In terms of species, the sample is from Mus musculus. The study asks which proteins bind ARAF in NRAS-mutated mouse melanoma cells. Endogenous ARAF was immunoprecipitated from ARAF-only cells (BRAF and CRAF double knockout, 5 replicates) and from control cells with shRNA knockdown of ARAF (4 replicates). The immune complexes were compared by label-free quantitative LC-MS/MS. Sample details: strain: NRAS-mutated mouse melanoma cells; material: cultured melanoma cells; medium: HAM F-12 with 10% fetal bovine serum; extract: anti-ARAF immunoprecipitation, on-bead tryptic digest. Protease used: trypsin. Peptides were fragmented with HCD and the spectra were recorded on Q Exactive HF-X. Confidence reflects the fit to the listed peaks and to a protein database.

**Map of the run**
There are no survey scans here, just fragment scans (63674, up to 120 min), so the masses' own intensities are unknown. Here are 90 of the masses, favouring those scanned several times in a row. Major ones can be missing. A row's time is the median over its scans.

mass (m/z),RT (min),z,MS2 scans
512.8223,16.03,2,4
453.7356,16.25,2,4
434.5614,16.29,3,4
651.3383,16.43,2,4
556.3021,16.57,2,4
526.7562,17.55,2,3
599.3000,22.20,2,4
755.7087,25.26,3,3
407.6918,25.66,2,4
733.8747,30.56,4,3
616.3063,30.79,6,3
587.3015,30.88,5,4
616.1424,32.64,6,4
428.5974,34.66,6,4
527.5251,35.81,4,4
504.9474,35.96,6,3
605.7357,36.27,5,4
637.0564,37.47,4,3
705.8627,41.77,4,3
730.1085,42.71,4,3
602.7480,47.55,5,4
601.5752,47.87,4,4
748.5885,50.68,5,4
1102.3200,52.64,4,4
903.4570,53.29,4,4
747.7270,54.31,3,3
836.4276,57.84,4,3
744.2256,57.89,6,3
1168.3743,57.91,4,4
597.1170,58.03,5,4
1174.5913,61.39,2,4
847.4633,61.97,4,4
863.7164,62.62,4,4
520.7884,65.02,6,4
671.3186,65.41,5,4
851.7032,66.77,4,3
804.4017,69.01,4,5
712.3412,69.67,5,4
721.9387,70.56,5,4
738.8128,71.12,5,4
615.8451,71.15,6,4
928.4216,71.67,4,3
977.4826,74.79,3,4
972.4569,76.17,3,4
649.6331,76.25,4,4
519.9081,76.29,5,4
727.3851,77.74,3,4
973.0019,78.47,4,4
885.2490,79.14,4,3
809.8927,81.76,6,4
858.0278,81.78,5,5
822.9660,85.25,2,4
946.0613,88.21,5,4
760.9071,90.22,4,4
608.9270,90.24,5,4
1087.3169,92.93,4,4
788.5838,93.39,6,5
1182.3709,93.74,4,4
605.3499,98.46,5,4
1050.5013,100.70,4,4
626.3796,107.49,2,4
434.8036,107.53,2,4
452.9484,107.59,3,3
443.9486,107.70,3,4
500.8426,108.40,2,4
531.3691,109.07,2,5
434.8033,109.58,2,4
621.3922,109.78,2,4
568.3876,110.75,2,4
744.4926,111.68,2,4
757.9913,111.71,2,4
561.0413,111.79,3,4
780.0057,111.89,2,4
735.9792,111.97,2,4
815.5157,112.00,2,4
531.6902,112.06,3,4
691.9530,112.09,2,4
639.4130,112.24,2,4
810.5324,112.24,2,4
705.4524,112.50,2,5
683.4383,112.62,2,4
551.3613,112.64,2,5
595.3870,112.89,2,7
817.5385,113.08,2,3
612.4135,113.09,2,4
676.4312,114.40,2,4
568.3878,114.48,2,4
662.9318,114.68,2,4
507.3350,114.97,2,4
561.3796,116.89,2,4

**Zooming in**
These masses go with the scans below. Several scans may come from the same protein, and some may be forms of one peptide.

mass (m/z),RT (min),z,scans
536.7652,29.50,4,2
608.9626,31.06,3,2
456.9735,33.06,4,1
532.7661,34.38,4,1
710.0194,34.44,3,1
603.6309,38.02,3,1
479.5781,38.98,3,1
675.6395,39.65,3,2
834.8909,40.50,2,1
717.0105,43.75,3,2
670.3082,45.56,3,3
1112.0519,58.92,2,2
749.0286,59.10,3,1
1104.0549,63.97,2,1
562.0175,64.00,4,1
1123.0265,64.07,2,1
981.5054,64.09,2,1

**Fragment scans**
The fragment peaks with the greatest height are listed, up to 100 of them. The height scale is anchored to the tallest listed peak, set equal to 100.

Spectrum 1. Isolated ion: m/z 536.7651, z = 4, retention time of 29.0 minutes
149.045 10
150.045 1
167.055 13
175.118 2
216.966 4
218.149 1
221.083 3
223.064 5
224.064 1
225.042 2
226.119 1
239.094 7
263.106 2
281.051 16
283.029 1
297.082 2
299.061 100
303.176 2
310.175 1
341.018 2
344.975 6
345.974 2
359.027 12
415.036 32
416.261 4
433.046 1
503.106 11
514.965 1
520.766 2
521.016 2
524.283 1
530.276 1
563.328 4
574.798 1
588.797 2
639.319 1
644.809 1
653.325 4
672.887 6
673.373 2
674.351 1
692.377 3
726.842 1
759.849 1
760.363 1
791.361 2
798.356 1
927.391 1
Fragment assignments:
175.118 → y1 +R
303.176 → y2 +Q
416.261 → y3 +I
563.328 → y4 +F
692.377 → y5 +E
524.283 → b8++
588.797 → b9++ +E
653.325 → b10++ +E
726.842 → b11++ +M[Oxidation]
791.361 → b12++ +E
674.351 → y5-H2O
644.809 → b10-NH3++
520.766 → precursor-CH4SO++++
521.016 → precursor-CH4SO++++ iso1
Proposed sequence: YRRKPMSQEEM[Oxidation]EFIQR - 90%
Protein: Alpha-ketoglutarate dehydrogenase component 4 (Kgd4, Q9CQX8)

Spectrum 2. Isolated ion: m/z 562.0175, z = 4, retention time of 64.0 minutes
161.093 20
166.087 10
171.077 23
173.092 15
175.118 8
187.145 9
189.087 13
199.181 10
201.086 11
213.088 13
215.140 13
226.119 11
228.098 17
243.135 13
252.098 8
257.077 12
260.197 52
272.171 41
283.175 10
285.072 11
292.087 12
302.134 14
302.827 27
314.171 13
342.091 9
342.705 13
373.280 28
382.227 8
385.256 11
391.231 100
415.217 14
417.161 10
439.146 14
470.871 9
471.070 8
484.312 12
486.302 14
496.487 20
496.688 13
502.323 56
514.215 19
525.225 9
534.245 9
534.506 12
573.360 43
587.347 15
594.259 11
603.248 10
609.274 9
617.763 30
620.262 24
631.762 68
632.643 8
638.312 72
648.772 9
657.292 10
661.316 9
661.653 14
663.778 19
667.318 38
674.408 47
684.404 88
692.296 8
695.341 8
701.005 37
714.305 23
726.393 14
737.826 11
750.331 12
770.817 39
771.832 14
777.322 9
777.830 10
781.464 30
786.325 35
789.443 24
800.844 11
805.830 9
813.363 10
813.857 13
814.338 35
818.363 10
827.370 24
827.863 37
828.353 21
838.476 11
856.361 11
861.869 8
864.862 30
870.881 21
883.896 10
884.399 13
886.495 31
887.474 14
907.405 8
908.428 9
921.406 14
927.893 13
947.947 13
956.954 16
Fragment assignments:
260.197 → y2 +IK
373.280 → y3 +I
187.145 → y3++
502.323 → y4 +E
573.360 → y5 +A
674.408 → y6 +T
789.443 → y7 +D
886.495 → y8 +P
908.428 → y16++
956.954 → y17++ +P
638.312 → y17+++
667.318 → y18+++ +S
701.005 → y19+++ +T
603.248 → b11++
631.762 → b12++ +G
786.325 → b15++ +PPD
484.312 → y4-H2O
947.947 → y17-H2O++
228.098 → b3-H2O
777.322 → b15-H2O++
927.893 → b18-H2O++
302.134 → int. TAE
314.171 → int. AEI
415.217 → int. TAEI
417.161 → int. DTAE
514.215 → int. PDTAE
777.830 → b15-H2O++ iso1
Proposed sequence: GSTSPDLLMHQGPPDTAEIIK plus a calcium ion in place of two protons (+37.947 Da), site not determined - 90%
Protein: Alpha-ketoglutarate dehydrogenase component 4 (Kgd4, Q9CQX8)

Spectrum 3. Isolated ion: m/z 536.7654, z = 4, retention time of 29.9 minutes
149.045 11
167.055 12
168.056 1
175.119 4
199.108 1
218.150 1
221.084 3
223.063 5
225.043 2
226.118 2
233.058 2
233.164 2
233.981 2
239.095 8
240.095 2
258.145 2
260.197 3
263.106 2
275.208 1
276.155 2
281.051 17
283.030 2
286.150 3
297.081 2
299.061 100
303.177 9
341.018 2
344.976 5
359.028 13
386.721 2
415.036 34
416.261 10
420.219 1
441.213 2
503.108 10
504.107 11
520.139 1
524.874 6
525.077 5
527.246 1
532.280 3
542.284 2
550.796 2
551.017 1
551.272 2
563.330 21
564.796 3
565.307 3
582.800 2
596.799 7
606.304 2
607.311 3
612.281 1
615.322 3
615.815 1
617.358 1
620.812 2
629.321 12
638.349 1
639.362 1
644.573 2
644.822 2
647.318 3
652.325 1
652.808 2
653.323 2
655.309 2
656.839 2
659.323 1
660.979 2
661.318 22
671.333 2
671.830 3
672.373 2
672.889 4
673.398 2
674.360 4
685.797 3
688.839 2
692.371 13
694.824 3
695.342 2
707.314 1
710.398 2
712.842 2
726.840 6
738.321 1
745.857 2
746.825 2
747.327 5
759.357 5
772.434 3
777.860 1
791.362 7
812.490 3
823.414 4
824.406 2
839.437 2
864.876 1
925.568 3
The same precursor as scan 1. A modification may sit on another residue here, which would move the fragments between the two sites. The peaks in common include that scan's b11++, b12++, y1, y2, y3, y4 and y5.
Fragment assignments:
175.119 → y1 +R
303.177 → y2 +Q
416.261 → y3 +I
563.330 → y4 +F
692.371 → y5 +E
823.414 → y6 +M
532.280 → b8++
596.799 → b9++ +E
661.318 → b10++ +E
441.213 → b10+++
726.840 → b11++ +M
791.362 → b12++ +E
286.150 → y2-NH3
674.360 → y5-H2O
652.808 → b10-NH3++
Proposed sequence: YRRKPM[Oxidation]SQEEMEFIQR - 99%
Protein: Alpha-ketoglutarate dehydrogenase component 4 (Kgd4, Q9CQX8)

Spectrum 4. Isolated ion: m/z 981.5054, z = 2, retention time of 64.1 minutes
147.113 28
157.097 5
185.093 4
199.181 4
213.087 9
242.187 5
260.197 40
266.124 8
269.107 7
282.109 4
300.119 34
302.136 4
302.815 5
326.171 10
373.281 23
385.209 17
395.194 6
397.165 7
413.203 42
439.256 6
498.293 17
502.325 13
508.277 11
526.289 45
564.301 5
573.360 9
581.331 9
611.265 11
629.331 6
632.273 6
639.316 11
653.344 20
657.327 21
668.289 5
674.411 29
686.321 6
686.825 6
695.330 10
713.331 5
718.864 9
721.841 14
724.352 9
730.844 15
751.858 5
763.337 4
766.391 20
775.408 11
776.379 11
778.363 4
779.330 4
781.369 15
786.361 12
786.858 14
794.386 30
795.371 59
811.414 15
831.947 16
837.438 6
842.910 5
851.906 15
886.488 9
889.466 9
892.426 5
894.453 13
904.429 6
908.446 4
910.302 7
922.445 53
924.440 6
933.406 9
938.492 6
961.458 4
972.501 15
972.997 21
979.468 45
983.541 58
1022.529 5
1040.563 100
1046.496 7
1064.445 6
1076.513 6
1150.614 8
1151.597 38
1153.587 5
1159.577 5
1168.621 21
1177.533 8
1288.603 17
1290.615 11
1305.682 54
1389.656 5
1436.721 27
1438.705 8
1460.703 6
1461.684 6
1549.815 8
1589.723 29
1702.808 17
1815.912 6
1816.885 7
Against scan 2, the neutral mass is about 283.04 Da lighter. The peaks in common include that scan's y2, y3, y4, y5, y6 and y8.
Fragment assignments:
147.113 → y1 +K
260.197 → y2 +I
373.281 → y3 +I
502.325 → y4 +E
573.360 → y5 +A
674.411 → y6 +T
886.488 → y8 +PD
983.541 → y9 +P
1040.563 → y10 +G
1168.621 → y11 +Q
1305.682 → y12 +H
653.344 → y12++
1436.721 → y13 +M
718.864 → y13++
1549.815 → y14 +L
775.408 → y14++
831.947 → y15++ +L
889.466 → y16++ +D
185.093 → b2 +SP
300.119 → b3 +D
413.203 → b4 +L
526.289 → b5 +L
657.327 → b6 +M
794.386 → b7 +H
922.445 → b8 +Q
979.468 → b9 +G
1076.513 → b10 +P
1288.603 → b12 +PD
1389.656 → b13 +T
695.330 → b13++
730.844 → b14++ +A
1589.723 → b15 +E
795.371 → b15++
1702.808 → b16 +I
851.906 → b16++
1815.912 → b17 +I
908.446 → b17++
242.187 → y2-H2O
1150.614 → y11-H2O
1151.597 → y11-NH3
282.109 → b3-H2O
395.194 → b4-H2O
508.277 → b5-H2O
639.316 → b6-H2O
776.379 → b7-H2O
904.429 → b8-H2O
961.458 → b9-H2O
686.321 → b13-H2O++
721.841 → b14-H2O++
786.361 → b15-H2O++
786.858 → b15-NH3++
842.910 → b16-H2O++
157.097 → a2
385.209 → a4
498.293 → a5
629.331 → a6
766.391 → a7
894.453 → a8
972.501 → precursor-H2O++
972.997 → precursor-NH3++
213.087 → int. PD
266.124 → int. HQ
269.107 → int. MH
302.136 → int. TAE
326.171 → int. PDL
397.165 → int. MHQ
439.256 → int. PDLL
611.265 → int. PPDTAE
686.825 → b13-H2O++ iso1
Proposed sequence: SPDLLMHQGPPDTAEIIK - 99%
Protein: Alpha-ketoglutarate dehydrogenase component 4 (Kgd4, Q9CQX8)

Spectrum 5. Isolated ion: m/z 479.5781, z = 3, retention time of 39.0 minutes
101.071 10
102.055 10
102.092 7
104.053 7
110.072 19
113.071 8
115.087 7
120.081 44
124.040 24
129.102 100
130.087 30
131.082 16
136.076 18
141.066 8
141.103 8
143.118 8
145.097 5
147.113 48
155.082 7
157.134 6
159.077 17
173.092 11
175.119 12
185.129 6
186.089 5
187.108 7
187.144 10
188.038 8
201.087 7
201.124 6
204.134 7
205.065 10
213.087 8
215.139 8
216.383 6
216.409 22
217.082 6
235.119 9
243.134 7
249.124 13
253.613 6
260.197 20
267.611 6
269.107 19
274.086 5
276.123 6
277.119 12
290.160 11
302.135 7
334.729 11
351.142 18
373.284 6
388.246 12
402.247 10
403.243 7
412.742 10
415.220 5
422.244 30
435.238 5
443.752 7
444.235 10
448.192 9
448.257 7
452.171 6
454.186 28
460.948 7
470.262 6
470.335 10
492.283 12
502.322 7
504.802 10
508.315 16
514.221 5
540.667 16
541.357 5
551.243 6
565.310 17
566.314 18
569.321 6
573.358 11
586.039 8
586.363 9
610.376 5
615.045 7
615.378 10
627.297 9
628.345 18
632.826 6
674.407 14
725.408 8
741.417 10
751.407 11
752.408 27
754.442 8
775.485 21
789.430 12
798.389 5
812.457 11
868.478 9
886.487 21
Compared with scan 4, the neutral mass is about 525.28 Da lighter. The peaks in common include that scan's y1, y2, y3, y4, y5, y6 and y8. Shifted by that mass: that scan's b7 to 269.107 (b2 here), b9 to 454.186 (b4 here), b10 to 551.243 (b5 here).
Fragment assignments:
147.113 → y1 +K
260.197 → y2 +I
373.284 → y3 +I
187.144 → y3++
502.322 → y4 +E
573.358 → y5 +A
674.407 → y6 +T
789.430 → y7 +D
886.487 → y8 +P
443.752 → y8++
269.107 → b2 +MH
454.186 → b4 +QG
551.243 → b5 +P
276.123 → b5++
129.102 → y1-H2O
130.087 → y1-NH3
868.478 → y8-H2O
435.238 → y8-NH3++
267.611 → b5-NH3++
302.135 → int. TAE
415.220 → int. TAEI
627.297 → int. PDTAEI
101.071 → Imm-Q
102.055 → Imm-E
104.053 → Imm-M
110.072 → Imm-H
Proposed sequence: MHQGPPDTAEIIK - 99%
Protein: Alpha-ketoglutarate dehydrogenase component 4 (Kgd4, Q9CQX8)

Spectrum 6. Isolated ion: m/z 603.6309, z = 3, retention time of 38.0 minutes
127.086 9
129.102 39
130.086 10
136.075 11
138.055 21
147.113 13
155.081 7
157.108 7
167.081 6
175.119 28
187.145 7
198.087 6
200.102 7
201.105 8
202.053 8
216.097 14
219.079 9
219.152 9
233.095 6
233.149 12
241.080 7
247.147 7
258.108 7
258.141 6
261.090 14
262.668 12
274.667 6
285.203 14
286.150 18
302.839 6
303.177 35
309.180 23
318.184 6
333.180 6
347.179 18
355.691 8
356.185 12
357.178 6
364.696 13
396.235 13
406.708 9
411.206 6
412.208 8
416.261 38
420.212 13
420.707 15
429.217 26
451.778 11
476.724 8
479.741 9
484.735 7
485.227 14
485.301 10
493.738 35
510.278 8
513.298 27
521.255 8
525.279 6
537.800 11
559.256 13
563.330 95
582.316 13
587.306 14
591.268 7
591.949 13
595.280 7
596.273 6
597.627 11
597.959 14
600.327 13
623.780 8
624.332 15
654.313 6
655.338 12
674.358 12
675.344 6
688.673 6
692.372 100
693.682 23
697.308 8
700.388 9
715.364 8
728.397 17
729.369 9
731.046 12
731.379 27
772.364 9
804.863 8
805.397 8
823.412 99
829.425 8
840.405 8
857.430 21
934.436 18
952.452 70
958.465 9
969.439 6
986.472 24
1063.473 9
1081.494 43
Compared with scan 1, the neutral mass is about 335.16 Da lighter. Shared peaks include that scan's y1, y2, y3, y4 and y5. Moved by the same mass, divided by the ion's charge: scan 1's b11++ to 559.256 (b9++ here), b12++ to 623.780 (b10++ here).
Fragment assignments:
175.119 → y1 +R
303.177 → y2 +Q
416.261 → y3 +I
563.330 → y4 +F
692.372 → y5 +E
823.412 → y6 +M
412.208 → y6++
952.452 → y7 +E
476.724 → y7++
1081.494 → y8 +E
285.203 → b2 +RK
513.298 → b4 +PM
600.327 → b5 +S
364.696 → b6++ +Q
857.430 → b7 +E
429.217 → b7++
986.472 → b8 +E
493.738 → b8++
559.256 → b9++ +M
623.780 → b10++ +E
697.308 → b11++ +F
157.108 → y1-H2O
286.150 → y2-NH3
674.358 → y5-H2O
675.344 → y5-NH3
805.397 → y6-H2O
934.436 → y7-H2O
1063.473 → y8-H2O
596.273 → y9-H2O++
582.316 → b5-H2O
355.691 → b6-H2O++
356.185 → b6-NH3++
840.405 → b7-NH3
420.212 → b7-H2O++
420.707 → b7-NH3++
969.439 → b8-NH3
484.735 → b8-H2O++
485.227 → b8-NH3++
485.301 → a4
597.627 → precursor-H2O+++
597.959 → precursor-NH3+++
198.087 → int. SQ-H2O
216.097 → int. SQ
219.079 → int. MS
233.095 → int. EM-CO
258.108 → int. QE
261.090 → int. EM
Proposed sequence: RKPMSQEEMEFIQR - 99%
Protein: Alpha-ketoglutarate dehydrogenase component 4 (Kgd4, Q9CQX8)

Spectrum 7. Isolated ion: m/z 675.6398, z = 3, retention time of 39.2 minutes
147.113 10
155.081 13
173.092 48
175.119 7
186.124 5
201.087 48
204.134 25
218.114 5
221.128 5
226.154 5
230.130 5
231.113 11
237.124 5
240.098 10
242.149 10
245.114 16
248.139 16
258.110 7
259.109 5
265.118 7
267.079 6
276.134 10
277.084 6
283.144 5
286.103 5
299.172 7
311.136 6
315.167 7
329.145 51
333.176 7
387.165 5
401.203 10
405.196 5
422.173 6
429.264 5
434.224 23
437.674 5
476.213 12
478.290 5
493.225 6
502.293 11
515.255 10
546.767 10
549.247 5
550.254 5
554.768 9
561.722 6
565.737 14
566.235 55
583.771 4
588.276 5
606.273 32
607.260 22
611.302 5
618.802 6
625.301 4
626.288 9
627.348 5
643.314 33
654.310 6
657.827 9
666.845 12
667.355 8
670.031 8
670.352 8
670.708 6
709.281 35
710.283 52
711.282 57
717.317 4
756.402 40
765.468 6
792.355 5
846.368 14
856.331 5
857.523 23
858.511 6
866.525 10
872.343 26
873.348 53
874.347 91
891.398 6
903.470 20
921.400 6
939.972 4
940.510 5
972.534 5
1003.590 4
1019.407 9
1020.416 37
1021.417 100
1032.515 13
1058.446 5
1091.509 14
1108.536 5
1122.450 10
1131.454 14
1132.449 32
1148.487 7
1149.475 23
Fragment assignments:
245.114 → y2 +PE
515.255 → y5 +RGG
643.314 → y6 +Q
756.402 → y7 +I
903.470 → y8 +F
1032.515 → y9 +E
226.154 → b2 +KP
588.276 → b5 +M[Oxidation]SQ
717.317 → b6 +E
846.368 → b7 +E
1122.450 → b9 +M[Oxidation]E
561.722 → b9++
625.301 → y6-H2O
626.288 → y6-NH3
1058.446 → b9-CH4SO
654.310 → precursor-CH4SO+++
Proposed sequence: KPM[Oxidation]SQEEM[Oxidation]EFIQRGGPE - 90%
Protein: Alpha-ketoglutarate dehydrogenase component 4 (Kgd4, Q9CQX8)

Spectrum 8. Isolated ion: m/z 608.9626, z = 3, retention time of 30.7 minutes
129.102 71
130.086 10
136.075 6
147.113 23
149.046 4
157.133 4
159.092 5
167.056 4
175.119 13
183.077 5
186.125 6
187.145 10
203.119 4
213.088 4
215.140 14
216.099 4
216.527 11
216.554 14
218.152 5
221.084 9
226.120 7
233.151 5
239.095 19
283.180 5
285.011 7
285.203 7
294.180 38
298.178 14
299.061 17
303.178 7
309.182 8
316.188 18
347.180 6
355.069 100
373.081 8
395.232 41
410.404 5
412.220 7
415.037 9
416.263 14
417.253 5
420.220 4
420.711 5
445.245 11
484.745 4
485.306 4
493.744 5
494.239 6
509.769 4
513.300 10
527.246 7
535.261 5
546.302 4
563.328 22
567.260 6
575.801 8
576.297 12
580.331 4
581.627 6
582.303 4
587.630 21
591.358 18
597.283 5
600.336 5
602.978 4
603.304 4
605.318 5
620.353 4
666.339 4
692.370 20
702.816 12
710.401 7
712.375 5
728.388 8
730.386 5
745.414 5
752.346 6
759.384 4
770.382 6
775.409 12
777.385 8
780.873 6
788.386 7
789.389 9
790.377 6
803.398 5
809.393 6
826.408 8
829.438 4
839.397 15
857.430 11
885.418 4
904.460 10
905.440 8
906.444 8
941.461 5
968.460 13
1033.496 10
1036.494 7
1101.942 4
Against scan 6, the neutral mass is about 16.00 Da heavier. Recurring here: scan 6's b5, b7, b8++, y1, y2, y3, y4 and y5. Shifted by that mass, divided by the ion's charge: that scan's b9++ to 567.260, y6 to 839.397, y7 to 968.460.
Fragment assignments:
175.119 → y1 +R
303.178 → y2 +Q
416.263 → y3 +I
563.328 → y4 +F
692.370 → y5 +E
839.397 → y6 +M[Oxidation]
968.460 → y7 +E
285.203 → b2 +RK
513.300 → b4 +PM
600.336 → b5 +S
728.388 → b6 +Q
857.430 → b7 +E
493.744 → b8++ +E
567.260 → b9++ +M[Oxidation]
546.302 → y4-NH3
775.409 → y6-CH4SO
904.460 → y7-CH4SO
1033.496 → y8-CH4SO
420.220 → b7-H2O++
420.711 → b7-NH3++
485.306 → a4
829.438 → a7
587.630 → precursor-CH4SO+++
Proposed sequence: RKPMSQEEM[Oxidation]EFIQR - 99%
Protein: Alpha-ketoglutarate dehydrogenase component 4 (Kgd4, Q9CQX8)

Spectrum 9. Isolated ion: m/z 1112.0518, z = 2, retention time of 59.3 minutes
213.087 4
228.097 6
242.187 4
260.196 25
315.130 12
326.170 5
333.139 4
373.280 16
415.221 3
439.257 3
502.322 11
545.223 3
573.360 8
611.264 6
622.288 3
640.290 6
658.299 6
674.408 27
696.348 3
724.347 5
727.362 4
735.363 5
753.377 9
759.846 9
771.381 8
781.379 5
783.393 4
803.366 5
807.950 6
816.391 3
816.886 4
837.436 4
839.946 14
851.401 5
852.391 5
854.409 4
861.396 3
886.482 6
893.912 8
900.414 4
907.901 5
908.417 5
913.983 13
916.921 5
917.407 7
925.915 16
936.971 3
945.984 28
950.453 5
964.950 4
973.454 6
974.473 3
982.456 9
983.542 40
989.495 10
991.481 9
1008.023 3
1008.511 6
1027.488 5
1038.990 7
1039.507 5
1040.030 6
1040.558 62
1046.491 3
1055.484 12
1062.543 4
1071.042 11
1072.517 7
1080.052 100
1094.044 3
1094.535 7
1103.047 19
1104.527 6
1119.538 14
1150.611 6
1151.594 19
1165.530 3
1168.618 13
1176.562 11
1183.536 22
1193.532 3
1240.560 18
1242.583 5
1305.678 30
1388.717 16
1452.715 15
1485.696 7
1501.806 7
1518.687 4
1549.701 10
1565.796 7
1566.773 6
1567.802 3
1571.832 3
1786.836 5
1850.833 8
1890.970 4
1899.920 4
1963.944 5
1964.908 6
Compared with scan 2, this peptide measures about 21.95 Da lighter. Recurring here: that scan's y2, y3, y4, y5, y6 and y8. Shifted by that mass, divided by the ion's charge: scan 2's y17++ to 945.984.
Fragment assignments:
260.196 → y2 +IK
373.280 → y3 +I
502.322 → y4 +E
573.360 → y5 +A
674.408 → y6 +T
886.482 → y8 +PD
983.542 → y9 +P
1040.558 → y10 +G
1168.618 → y11 +Q
1305.678 → y12 +H
1452.715 → y13 +M[Oxidation]
1565.796 → y14 +L
783.393 → y14++
839.946 → y15++ +L
1890.970 → y17 +PD
945.984 → y17++
989.495 → y18++ +S
1040.030 → y19++ +T
333.139 → b4
545.223 → b6 +PD
658.299 → b7 +L
771.381 → b8 +L
1055.484 → b10 +M[Oxidation]H
1183.536 → b11 +Q
1240.560 → b12 +G
1549.701 → b15 +PPD
861.396 → b17++ +TA
1850.833 → b18 +E
925.915 → b18++
982.456 → b19++ +I
1038.990 → b20++ +I
242.187 → y2-H2O
1150.611 → y11-H2O
1151.594 → y11-NH3
1388.717 → y13-CH4SO
1501.806 → y14-CH4SO
807.950 → y15-CH4SO++
913.983 → y17-CH4SO++
936.971 → y17-H2O++
1008.023 → y19-CH4SO++
228.097 → b3-H2O
315.130 → b4-H2O
640.290 → b7-H2O
753.377 → b8-H2O
900.414 → b9-H2O
991.481 → b10-CH4SO
1119.538 → b11-CH4SO
1165.530 → b11-H2O
1176.562 → b12-CH4SO
1485.696 → b15-CH4SO
852.391 → b17-H2O++
916.921 → b18-H2O++
917.407 → b18-NH3++
973.454 → b19-H2O++
1027.488 → a10
1080.052 → precursor-CH4SO++
1103.047 → precursor-H2O++
213.087 → int. PD
326.170 → int. PDL
415.221 → int. TAEI
439.257 → int. PDLL
611.264 → int. PPDTAE
Proposed sequence: GSTSPDLLM[Oxidation]HQGPPDTAEIIK - 99%
Protein: Alpha-ketoglutarate dehydrogenase component 4 (Kgd4, Q9CQX8)

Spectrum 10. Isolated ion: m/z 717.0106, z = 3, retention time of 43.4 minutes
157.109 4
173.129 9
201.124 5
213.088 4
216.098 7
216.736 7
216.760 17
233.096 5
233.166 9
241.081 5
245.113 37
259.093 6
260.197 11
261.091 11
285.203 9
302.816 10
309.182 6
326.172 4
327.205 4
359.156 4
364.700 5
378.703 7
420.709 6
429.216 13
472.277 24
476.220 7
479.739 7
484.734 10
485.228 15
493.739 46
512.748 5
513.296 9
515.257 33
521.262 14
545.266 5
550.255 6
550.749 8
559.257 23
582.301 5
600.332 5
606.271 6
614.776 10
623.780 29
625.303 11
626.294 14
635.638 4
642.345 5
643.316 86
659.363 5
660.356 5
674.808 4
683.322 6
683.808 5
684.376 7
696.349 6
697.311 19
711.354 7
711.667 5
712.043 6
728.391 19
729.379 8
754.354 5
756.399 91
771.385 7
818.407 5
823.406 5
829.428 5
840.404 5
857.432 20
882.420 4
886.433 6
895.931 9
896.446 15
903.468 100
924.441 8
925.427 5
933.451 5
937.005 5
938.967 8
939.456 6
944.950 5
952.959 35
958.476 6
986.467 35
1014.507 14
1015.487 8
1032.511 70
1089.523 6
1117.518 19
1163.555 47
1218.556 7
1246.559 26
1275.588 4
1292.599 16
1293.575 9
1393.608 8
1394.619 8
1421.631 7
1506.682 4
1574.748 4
Against scan 6, this peptide measures about 340.14 Da heavier. Shared peaks include that scan's b6++, b7, b7++, b8, b8++, b9++, b10++ and b11++. Shifted by that mass: scan 6's y1 to 515.257 (y5 here), y2 to 643.316 (y6 here), y3 to 756.399 (y7 here), y4 to 903.468 (y8 here), y5 to 1032.511 (y9 here).
Fragment assignments:
245.113 → y2 +PE
359.156 → y4 +GG
515.257 → y5 +R
643.316 → y6 +Q
756.399 → y7 +I
378.703 → y7++
903.468 → y8 +F
1032.511 → y9 +E
1163.555 → y10 +M
1292.599 → y11 +E
1421.631 → y12 +E
285.203 → b2 +RK
513.296 → b4 +PM
600.332 → b5 +S
728.391 → b6 +Q
364.700 → b6++
857.432 → b7 +E
429.216 → b7++
986.467 → b8 +E
493.739 → b8++
1117.518 → b9 +M
559.257 → b9++
1246.559 → b10 +E
623.780 → b10++
1393.608 → b11 +F
697.311 → b11++
1506.682 → b12 +I
895.931 → b14++ +QR
924.441 → b15++ +G
952.959 → b16++ +G
625.303 → y6-H2O
626.294 → y6-NH3
886.433 → y8-NH3
1014.507 → y9-H2O
1015.487 → y9-NH3
1275.588 → y11-NH3
711.354 → b6-NH3
840.404 → b7-NH3
420.709 → b7-NH3++
484.734 → b8-H2O++
485.228 → b8-NH3++
550.255 → b9-H2O++
550.749 → b9-NH3++
614.776 → b10-H2O++
958.476 → a8
1089.523 → a9
1218.556 → a10
216.098 → int. SQ
233.096 → int. EM-CO
241.081 → int. EE-H2O
259.093 → int. EE
261.091 → int. EM
1394.619 → b11 iso1
Proposed sequence: RKPMSQEEMEFIQRGGPE - 99%
Protein: Alpha-ketoglutarate dehydrogenase component 4 (Kgd4, Q9CQX8)

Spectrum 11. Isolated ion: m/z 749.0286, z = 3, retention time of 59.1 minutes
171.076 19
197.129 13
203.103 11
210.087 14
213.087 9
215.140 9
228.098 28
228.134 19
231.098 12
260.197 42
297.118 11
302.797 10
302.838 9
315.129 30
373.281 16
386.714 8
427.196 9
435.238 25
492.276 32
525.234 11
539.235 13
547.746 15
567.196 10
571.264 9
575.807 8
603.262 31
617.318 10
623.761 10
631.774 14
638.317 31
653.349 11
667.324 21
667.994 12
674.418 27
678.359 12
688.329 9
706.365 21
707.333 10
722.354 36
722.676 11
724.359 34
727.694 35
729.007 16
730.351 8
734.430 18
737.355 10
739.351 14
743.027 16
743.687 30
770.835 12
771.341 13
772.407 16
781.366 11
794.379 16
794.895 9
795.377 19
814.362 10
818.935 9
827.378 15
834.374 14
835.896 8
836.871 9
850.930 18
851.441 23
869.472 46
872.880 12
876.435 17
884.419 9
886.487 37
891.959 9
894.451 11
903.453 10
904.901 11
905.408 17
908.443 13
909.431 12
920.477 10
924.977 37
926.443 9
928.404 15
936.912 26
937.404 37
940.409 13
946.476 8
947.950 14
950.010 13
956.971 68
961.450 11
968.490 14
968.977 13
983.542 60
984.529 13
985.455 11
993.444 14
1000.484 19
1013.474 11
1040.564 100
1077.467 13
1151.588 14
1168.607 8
Relative to scan 9, the neutral mass is about 21.97 Da heavier. The peaks in common include scan 9's y2, y3, y6, y8, y9, y10 and y11. Moved by the same mass, divided by the ion's charge: that scan's b6 to 567.196, b10 to 1077.467, b18++ to 936.912, b19++ to 993.444, y17++ to 956.971.
Fragment assignments:
260.197 → y2 +IK
373.281 → y3 +I
674.418 → y6 +TAE
886.487 → y8 +PD
983.542 → y9 +P
492.276 → y9++
1040.564 → y10 +G
1168.607 → y11 +Q
653.349 → y12++ +H
908.443 → y16++
956.971 → y17++ +P
1000.484 → y18++ +S
567.196 → b6
940.409 → b9 +LLM[Oxidation]
1077.467 → b10 +H
539.235 → b10++
603.262 → b11++ +Q
631.774 → b12++ +G
836.871 → b16++
936.912 → b18++ +AE
993.444 → b19++ +I
772.407 → y7-NH3
386.714 → y7-NH3++
869.472 → y8-NH3
435.238 → y8-NH3++
1151.588 → y11-NH3
575.807 → y11-H2O++
924.977 → y17-CH4SO++
968.490 → y18-CH4SO++
228.098 → b3-H2O
315.129 → b4-H2O
928.404 → b18-NH3++
727.694 → precursor-CH4SO+++
743.027 → precursor-H2O+++
213.087 → int. PD
Proposed sequence: GSTSPDLLM[Oxidation]HQGPPDTAEIIK with a sodium ion in place of a proton (+21.982 Da); the site is not settled - 90%
Protein: Alpha-ketoglutarate dehydrogenase component 4 (Kgd4, Q9CQX8)

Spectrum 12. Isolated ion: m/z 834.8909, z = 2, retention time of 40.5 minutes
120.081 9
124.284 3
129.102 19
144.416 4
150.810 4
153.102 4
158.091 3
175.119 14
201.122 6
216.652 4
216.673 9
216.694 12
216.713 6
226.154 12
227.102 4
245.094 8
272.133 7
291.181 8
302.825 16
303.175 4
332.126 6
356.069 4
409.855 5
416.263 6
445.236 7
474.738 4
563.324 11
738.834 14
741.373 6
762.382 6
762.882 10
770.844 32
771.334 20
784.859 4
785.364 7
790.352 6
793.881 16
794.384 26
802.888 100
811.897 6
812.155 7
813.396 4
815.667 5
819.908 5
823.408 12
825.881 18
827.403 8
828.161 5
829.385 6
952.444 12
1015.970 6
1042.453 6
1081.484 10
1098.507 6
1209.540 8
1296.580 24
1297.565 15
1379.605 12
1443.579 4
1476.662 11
Compared with scan 8, the neutral mass is about 156.10 Da lighter. Shared peaks include scan 8's y1, y2, y3 and y4.
Fragment assignments:
175.119 → y1 +R
303.175 → y2 +Q
416.263 → y3 +I
563.324 → y4 +F
823.408 → y6 +ME
952.444 → y7 +E
1081.484 → y8 +E
1209.540 → y9 +Q
1296.580 → y10 +S
770.844 → y12++ +PM[Oxidation]
226.154 → b2 +KP
158.091 → y1-NH3
1476.662 → b12-H2O
738.834 → b12-H2O++
802.888 → precursor-CH4SO++
825.881 → precursor-H2O++
332.126 → int. PM[Oxidation]S
120.081 → Imm-F
Proposed sequence: KPM[Oxidation]SQEEMEFIQR - 99%
Protein: Alpha-ketoglutarate dehydrogenase component 4 (Kgd4, Q9CQX8)

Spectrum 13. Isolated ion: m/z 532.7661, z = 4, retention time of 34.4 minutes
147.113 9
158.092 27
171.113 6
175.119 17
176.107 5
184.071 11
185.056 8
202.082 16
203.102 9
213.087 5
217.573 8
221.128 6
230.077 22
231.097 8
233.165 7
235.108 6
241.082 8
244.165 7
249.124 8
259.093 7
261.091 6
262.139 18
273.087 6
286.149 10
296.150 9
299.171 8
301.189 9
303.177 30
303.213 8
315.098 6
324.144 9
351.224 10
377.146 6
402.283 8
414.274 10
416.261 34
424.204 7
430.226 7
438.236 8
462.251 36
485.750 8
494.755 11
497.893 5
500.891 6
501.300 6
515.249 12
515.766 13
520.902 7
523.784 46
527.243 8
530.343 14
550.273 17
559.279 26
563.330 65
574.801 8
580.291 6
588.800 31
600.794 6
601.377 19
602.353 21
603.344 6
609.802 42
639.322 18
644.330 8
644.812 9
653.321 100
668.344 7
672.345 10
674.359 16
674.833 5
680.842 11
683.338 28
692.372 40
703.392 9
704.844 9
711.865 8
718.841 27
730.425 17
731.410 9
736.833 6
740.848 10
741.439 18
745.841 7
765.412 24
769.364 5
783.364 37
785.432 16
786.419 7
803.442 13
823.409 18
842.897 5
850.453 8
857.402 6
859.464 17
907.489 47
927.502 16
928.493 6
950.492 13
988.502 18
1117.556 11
Against scan 1, the neutral mass is about 16.00 Da lighter. Shared peaks include that scan's b9++, b10++, y1, y2, y3, y4 and y5. Moved by the same mass, divided by the ion's charge: that scan's b11++ to 718.841, b12++ to 783.364.
Fragment assignments:
175.119 → y1 +R
303.177 → y2 +Q
416.261 → y3 +I
563.330 → y4 +F
692.372 → y5 +E
823.409 → y6 +M
588.800 → b9++
653.321 → b10++ +E
718.841 → b11++ +M
783.364 → b12++ +E
158.092 → y1-NH3
286.149 → y2-NH3
674.359 → y5-H2O
515.766 → b8-NH3++
580.291 → b9-NH3++
644.812 → b10-NH3++
Proposed sequence: YRRKPMSQEEMEFIQR - 90%
Protein: Alpha-ketoglutarate dehydrogenase component 4 (Kgd4, Q9CQX8)

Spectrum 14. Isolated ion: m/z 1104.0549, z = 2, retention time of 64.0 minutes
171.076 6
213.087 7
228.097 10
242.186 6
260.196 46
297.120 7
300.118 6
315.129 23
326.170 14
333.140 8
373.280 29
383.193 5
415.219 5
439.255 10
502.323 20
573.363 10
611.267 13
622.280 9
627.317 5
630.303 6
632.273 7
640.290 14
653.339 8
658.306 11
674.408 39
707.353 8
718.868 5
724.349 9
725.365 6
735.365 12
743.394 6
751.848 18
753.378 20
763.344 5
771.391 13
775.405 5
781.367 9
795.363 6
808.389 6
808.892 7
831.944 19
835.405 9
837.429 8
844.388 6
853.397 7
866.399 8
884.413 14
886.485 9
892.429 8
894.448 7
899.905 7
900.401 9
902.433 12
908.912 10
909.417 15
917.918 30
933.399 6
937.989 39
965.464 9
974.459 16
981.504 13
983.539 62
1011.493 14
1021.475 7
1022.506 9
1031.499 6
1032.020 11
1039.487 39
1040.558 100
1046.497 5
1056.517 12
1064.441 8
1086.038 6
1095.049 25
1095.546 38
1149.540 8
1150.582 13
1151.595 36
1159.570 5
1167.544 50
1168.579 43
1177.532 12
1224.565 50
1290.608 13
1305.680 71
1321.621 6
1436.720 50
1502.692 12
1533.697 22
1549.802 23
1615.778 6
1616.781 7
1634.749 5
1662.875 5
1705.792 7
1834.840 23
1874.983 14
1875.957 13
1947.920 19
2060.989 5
Against scan 9, this peptide measures about 15.99 Da lighter. The peaks in common include that scan's y3, y4, y5, y6, y8, y9, y10 and y12. Shifted by that mass, divided by the ion's charge: scan 9's b10 to 1039.487, b11 to 1167.544, b12 to 1224.565, b15 to 1533.697, b17++ to 853.397.
Fragment assignments:
260.196 → y2 +IK
373.280 → y3 +I
502.323 → y4 +E
573.363 → y5 +A
674.408 → y6 +T
886.485 → y8 +PD
983.539 → y9 +P
1040.558 → y10 +G
1305.680 → y12 +HQ
653.339 → y12++
1436.720 → y13 +M
718.868 → y13++
1549.802 → y14 +L
775.405 → y14++
1662.875 → y15 +L
831.944 → y15++
1874.983 → y17 +PD
937.989 → y17++
981.504 → y18++ +S
1032.020 → y19++ +T
333.140 → b4
658.306 → b7 +PDL
771.391 → b8 +L
902.433 → b9 +M
1039.487 → b10 +H
1167.544 → b11 +Q
1224.565 → b12 +G
1321.621 → b13 +P
1533.697 → b15 +PD
1634.749 → b16 +T
1705.792 → b17 +A
853.397 → b17++
1834.840 → b18 +E
917.918 → b18++
1947.920 → b19 +I
974.459 → b19++
2060.989 → b20 +I
242.186 → y2-H2O
1151.595 → y11-NH3
228.097 → b3-H2O
315.129 → b4-H2O
640.290 → b7-H2O
753.378 → b8-H2O
884.413 → b9-H2O
1021.475 → b10-H2O
1149.540 → b11-H2O
844.388 → b17-H2O++
908.912 → b18-H2O++
965.464 → b19-H2O++
743.394 → a8
1011.493 → a10
1095.049 → precursor-H2O++
1095.546 → precursor-NH3++
213.087 → int. PD
300.118 → int. SPD
326.170 → int. PDL
415.219 → int. TAEI
439.255 → int. PDLL
611.267 → int. PPDTAE
707.353 → int. PDLLMH
909.417 → b18-H2O++ iso1
Proposed sequence: GSTSPDLLMHQGPPDTAEIIK - 99%
Protein: Alpha-ketoglutarate dehydrogenase component 4 (Kgd4, Q9CQX8)

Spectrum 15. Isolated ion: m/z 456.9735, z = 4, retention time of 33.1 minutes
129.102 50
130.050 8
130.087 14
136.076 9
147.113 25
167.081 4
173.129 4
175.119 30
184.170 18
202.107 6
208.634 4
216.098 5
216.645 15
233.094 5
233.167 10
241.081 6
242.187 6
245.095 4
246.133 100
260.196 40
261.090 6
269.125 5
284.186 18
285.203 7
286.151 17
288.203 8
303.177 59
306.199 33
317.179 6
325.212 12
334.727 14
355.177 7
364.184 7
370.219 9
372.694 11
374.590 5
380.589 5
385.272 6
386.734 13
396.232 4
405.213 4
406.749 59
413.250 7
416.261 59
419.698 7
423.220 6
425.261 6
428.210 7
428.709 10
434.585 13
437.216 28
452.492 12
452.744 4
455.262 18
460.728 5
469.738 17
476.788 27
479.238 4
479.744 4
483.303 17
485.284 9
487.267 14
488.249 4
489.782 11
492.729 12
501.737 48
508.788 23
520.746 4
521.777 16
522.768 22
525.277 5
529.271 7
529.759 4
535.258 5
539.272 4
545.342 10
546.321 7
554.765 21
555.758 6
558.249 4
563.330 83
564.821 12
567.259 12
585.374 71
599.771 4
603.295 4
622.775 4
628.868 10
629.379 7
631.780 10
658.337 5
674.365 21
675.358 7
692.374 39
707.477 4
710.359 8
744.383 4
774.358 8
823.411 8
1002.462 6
The same neutral mass as scan 8, in a different charge state, but 2 min later. A modification may sit on another residue here, which would move the fragments between the two sites. The peaks in common include that scan's b2, b9++, y1, y2, y3, y4 and y5.
Fragment assignments:
175.119 → y1 +R
303.177 → y2 +Q
416.261 → y3 +I
208.634 → y3++
563.330 → y4 +F
692.374 → y5 +E
823.411 → y6 +M
285.203 → b2 +RK
744.383 → b6
372.694 → b6++
437.216 → b7++ +E
1002.462 → b8 +E
501.737 → b8++
567.259 → b9++ +M
631.780 → b10++ +E
286.151 → y2-NH3
674.365 → y5-H2O
364.184 → b6-NH3++
428.210 → b7-H2O++
492.729 → b8-H2O++
558.249 → b9-H2O++
622.775 → b10-H2O++
Proposed sequence: RKPM[Oxidation]SQEEMEFIQR - 99%
Protein: Alpha-ketoglutarate dehydrogenase component 4 (Kgd4, Q9CQX8)

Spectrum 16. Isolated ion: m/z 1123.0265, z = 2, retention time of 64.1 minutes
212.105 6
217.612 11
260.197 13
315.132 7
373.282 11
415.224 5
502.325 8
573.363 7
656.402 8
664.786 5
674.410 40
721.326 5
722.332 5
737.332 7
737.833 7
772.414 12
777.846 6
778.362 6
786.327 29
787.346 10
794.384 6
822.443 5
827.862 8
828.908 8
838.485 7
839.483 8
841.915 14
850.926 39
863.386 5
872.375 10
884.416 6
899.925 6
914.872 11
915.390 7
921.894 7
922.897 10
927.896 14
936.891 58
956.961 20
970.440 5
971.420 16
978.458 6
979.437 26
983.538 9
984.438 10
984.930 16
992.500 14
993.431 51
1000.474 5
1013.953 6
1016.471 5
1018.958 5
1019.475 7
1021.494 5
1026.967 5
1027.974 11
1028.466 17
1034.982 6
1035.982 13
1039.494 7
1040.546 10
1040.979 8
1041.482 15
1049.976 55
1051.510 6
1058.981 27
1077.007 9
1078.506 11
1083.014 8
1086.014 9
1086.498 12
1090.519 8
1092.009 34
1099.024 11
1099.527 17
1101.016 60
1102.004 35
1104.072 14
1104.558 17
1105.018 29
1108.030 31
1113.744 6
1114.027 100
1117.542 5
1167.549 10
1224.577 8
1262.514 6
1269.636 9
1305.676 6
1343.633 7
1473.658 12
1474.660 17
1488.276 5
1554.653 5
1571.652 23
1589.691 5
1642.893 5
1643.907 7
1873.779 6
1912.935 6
Same neutral mass as scan 2, in a different charge state and at about the same time. A modification may sit on another residue here, which would move the fragments between the two sites. Shared peaks include scan 2's b15++, y2, y3, y4, y5, y6 and y17++.
Fragment assignments:
260.197 → y2 +IK
373.282 → y3 +I
502.325 → y4 +E
573.363 → y5 +A
674.410 → y6 +T
1021.494 → y9 +PPD[Cation:Ca]
1078.506 → y10 +G
1343.633 → y12 +HQ
1474.660 → y13 +M
737.833 → y13++
794.384 → y14++ +L
850.926 → y15++ +L
1912.935 → y17 +PD
956.961 → y17++
1000.474 → y18++ +S
1039.494 → b10
1167.549 → b11 +Q
1224.577 → b12 +G
1571.652 → b15 +PPD[Cation:Ca]
786.327 → b15++
872.375 → b17++ +TA
936.891 → b18++ +E
993.431 → b19++ +I
1049.976 → b20++ +I
656.402 → y6-H2O
841.915 → y15-H2O++
899.925 → y16-NH3++
1086.014 → y20-NH3++
315.132 → b4-H2O
884.416 → b9-H2O
827.862 → b16-H2O++
927.896 → b18-H2O++
984.438 → b19-H2O++
984.930 → b19-NH3++
1040.979 → b20-H2O++
1041.482 → b20-NH3++
1114.027 → precursor-H2O++
Proposed sequence: GSTSPDLLMHQGPPDTAEIIK + a calcium ion in place of two protons (+37.947 Da) (site open) - 90%
Protein: Alpha-ketoglutarate dehydrogenase component 4 (Kgd4, Q9CQX8)

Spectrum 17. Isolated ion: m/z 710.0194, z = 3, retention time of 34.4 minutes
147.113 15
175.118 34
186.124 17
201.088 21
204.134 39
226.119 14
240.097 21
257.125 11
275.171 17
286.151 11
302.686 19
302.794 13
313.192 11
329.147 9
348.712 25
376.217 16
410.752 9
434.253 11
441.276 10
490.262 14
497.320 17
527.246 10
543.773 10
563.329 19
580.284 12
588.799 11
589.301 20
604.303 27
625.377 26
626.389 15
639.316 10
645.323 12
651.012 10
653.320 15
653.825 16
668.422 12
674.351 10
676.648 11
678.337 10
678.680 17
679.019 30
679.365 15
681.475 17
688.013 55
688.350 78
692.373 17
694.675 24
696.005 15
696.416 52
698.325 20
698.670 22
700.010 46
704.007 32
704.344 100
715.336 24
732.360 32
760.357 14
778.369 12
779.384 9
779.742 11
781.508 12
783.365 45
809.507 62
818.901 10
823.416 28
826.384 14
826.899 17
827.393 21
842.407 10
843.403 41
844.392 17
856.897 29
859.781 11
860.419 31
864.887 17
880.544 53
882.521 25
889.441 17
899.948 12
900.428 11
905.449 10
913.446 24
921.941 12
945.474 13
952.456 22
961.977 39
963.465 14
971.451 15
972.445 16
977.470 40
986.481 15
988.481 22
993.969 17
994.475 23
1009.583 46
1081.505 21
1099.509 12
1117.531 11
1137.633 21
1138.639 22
Same neutral mass as scan 13, in a different charge state and at about the same time. Recurring here: scan 13's b9++, b10++, b12++, y1, y4, y5 and y6.
Fragment assignments:
175.118 → y1 +R
563.329 → y4 +FIQ
692.373 → y5 +E
823.416 → y6 +M
952.456 → y7 +E
1081.505 → y8 +E
826.899 → y13++
302.686 → b4++
588.799 → b9++
653.320 → b10++ +E
783.365 → b12++ +ME
856.897 → b13++ +F
913.446 → b14++ +I
977.470 → b15++ +Q
286.151 → y2-NH3
674.351 → y5-H2O
580.284 → b9-NH3++
704.007 → precursor-H2O+++
704.344 → precursor-NH3+++
653.825 → b10++ iso1
827.393 → y13++ iso1
Proposed sequence: YRRKPMSQEEMEFIQR - 99%
Protein: Alpha-ketoglutarate dehydrogenase component 4 (Kgd4, Q9CQX8)
Apparently also in the isolation window: VRLQQALAEQQQQNNTAGK [z=3] - y1 147.113, y2 204.134, y3 275.171, y4 376.217, y5 490.262, b4 497.320, y6 604.303, b5 625.377, b6 696.416, y7 732.360, y8 860.419, y9 988.481, b9 1009.583, b10 1137.633

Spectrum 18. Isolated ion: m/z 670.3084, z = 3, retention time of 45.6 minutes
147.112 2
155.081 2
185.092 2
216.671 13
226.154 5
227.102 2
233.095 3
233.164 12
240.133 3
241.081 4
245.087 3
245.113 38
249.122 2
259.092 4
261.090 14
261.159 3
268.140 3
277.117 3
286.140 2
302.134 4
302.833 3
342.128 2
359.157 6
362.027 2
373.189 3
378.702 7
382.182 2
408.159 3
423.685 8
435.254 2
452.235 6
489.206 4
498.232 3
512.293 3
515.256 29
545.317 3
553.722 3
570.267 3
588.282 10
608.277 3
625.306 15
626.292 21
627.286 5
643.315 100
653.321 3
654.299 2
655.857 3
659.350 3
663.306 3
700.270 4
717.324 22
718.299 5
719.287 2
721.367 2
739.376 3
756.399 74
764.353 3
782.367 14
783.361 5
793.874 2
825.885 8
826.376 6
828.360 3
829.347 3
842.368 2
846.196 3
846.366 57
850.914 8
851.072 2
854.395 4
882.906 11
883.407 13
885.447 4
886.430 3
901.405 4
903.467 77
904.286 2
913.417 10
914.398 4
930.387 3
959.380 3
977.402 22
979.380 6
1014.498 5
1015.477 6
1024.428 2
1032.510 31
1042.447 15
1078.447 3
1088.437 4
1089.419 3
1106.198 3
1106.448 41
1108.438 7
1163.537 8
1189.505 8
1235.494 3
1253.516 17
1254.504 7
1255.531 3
Against scan 7, this peptide measures about 15.99 Da lighter. Recurring here: that scan's b6, b7, y2, y5, y6, y7, y8 and y9. Moved by the same mass, divided by the ion's charge: that scan's b9 to 1106.448, b9++ to 553.722.
Fragment assignments:
245.113 → y2 +PE
302.134 → y3 +G
359.157 → y4 +G
515.256 → y5 +R
643.315 → y6 +Q
756.399 → y7 +I
378.702 → y7++
903.467 → y8 +F
452.235 → y8++
1032.510 → y9 +E
1163.537 → y10 +M
226.154 → b2 +KP
373.189 → b3 +M[Oxidation]
588.282 → b5 +SQ
717.324 → b6 +E
846.366 → b7 +E
423.685 → b7++
977.402 → b8 +M
489.206 → b8++
1106.448 → b9 +E
553.722 → b9++
1253.516 → b10 +F
825.885 → b13++ +IQR
854.395 → b14++ +G
882.906 → b15++ +G
227.102 → y2-H2O
498.232 → y5-NH3
249.122 → y5-H2O++
625.306 → y6-H2O
626.292 → y6-NH3
739.376 → y7-NH3
885.447 → y8-H2O
886.430 → y8-NH3
1014.498 → y9-H2O
1015.477 → y9-NH3
570.267 → b5-H2O
653.321 → b6-CH4SO
782.367 → b7-CH4SO
828.360 → b7-H2O
829.347 → b7-NH3
1042.447 → b9-CH4SO
1088.437 → b9-H2O
1089.419 → b9-NH3
1235.494 → b10-H2O
1078.447 → a9
155.081 → int. GP
233.095 → int. EM-CO
233.164 → int. FI-CO
241.081 → int. EE-H2O
259.092 → int. EE
261.090 → int. EM
261.159 → int. FI
277.117 → int. EF
408.159 → int. MEF
545.317 → int. FIQR
883.407 → b15++ iso1
Proposed sequence: KPM[Oxidation]SQEEMEFIQRGGPE - 99%
Protein: Alpha-ketoglutarate dehydrogenase component 4 (Kgd4, Q9CQX8)

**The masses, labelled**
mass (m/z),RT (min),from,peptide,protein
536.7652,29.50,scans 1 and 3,YRRKPM[Oxidation]SQEEMEFIQR,Kgd4
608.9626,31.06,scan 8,RKPMSQEEM[Oxidation]EFIQR,Kgd4
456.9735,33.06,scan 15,RKPM[Oxidation]SQEEMEFIQR,Kgd4
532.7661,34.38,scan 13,YRRKPMSQEEMEFIQR,Kgd4
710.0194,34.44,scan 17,YRRKPMSQEEMEFIQR,Kgd4
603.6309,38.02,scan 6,RKPMSQEEMEFIQR,Kgd4
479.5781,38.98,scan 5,MHQGPPDTAEIIK,Kgd4
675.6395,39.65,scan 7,KPM[Oxidation]SQEEM[Oxidation]EFIQRGGPE,Kgd4
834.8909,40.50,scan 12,KPM[Oxidation]SQEEMEFIQR,Kgd4
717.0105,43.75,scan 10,RKPMSQEEMEFIQRGGPE,Kgd4
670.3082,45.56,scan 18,KPM[Oxidation]SQEEMEFIQRGGPE,Kgd4
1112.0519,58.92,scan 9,GSTSPDLLM[Oxidation]HQGPPDTAEIIK,Kgd4
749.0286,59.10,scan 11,GSTSPDLLM[Oxidation]HQGPPDTAEIIK with a sodium ion in place of a proton (+21.982 Da) (unlocalised),Kgd4
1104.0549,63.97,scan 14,GSTSPDLLMHQGPPDTAEIIK,Kgd4
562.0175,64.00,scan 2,GSTSPDLLMHQGPPDTAEIIK + a calcium ion in place of two protons (+37.947 Da) (site open),Kgd4
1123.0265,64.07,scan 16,"GSTSPDLLMHQGPPDTAEIIK and a calcium ion in place of two protons (+37.947 Da), position not fixed by the fragments",Kgd4
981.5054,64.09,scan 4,SPDLLMHQGPPDTAEIIK,Kgd4

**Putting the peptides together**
- Scans 1, 2, 3, 4, 5, 6, 7, 8, 9, 10, 11, 12, 13, 14, 15, 16, 17 and 18: 8 peptides of Alpha-ketoglutarate dehydrogenase component 4 (Kgd4, Q9CQX8). These scans cover residues 57-77 and 83-102 of its 102 residues.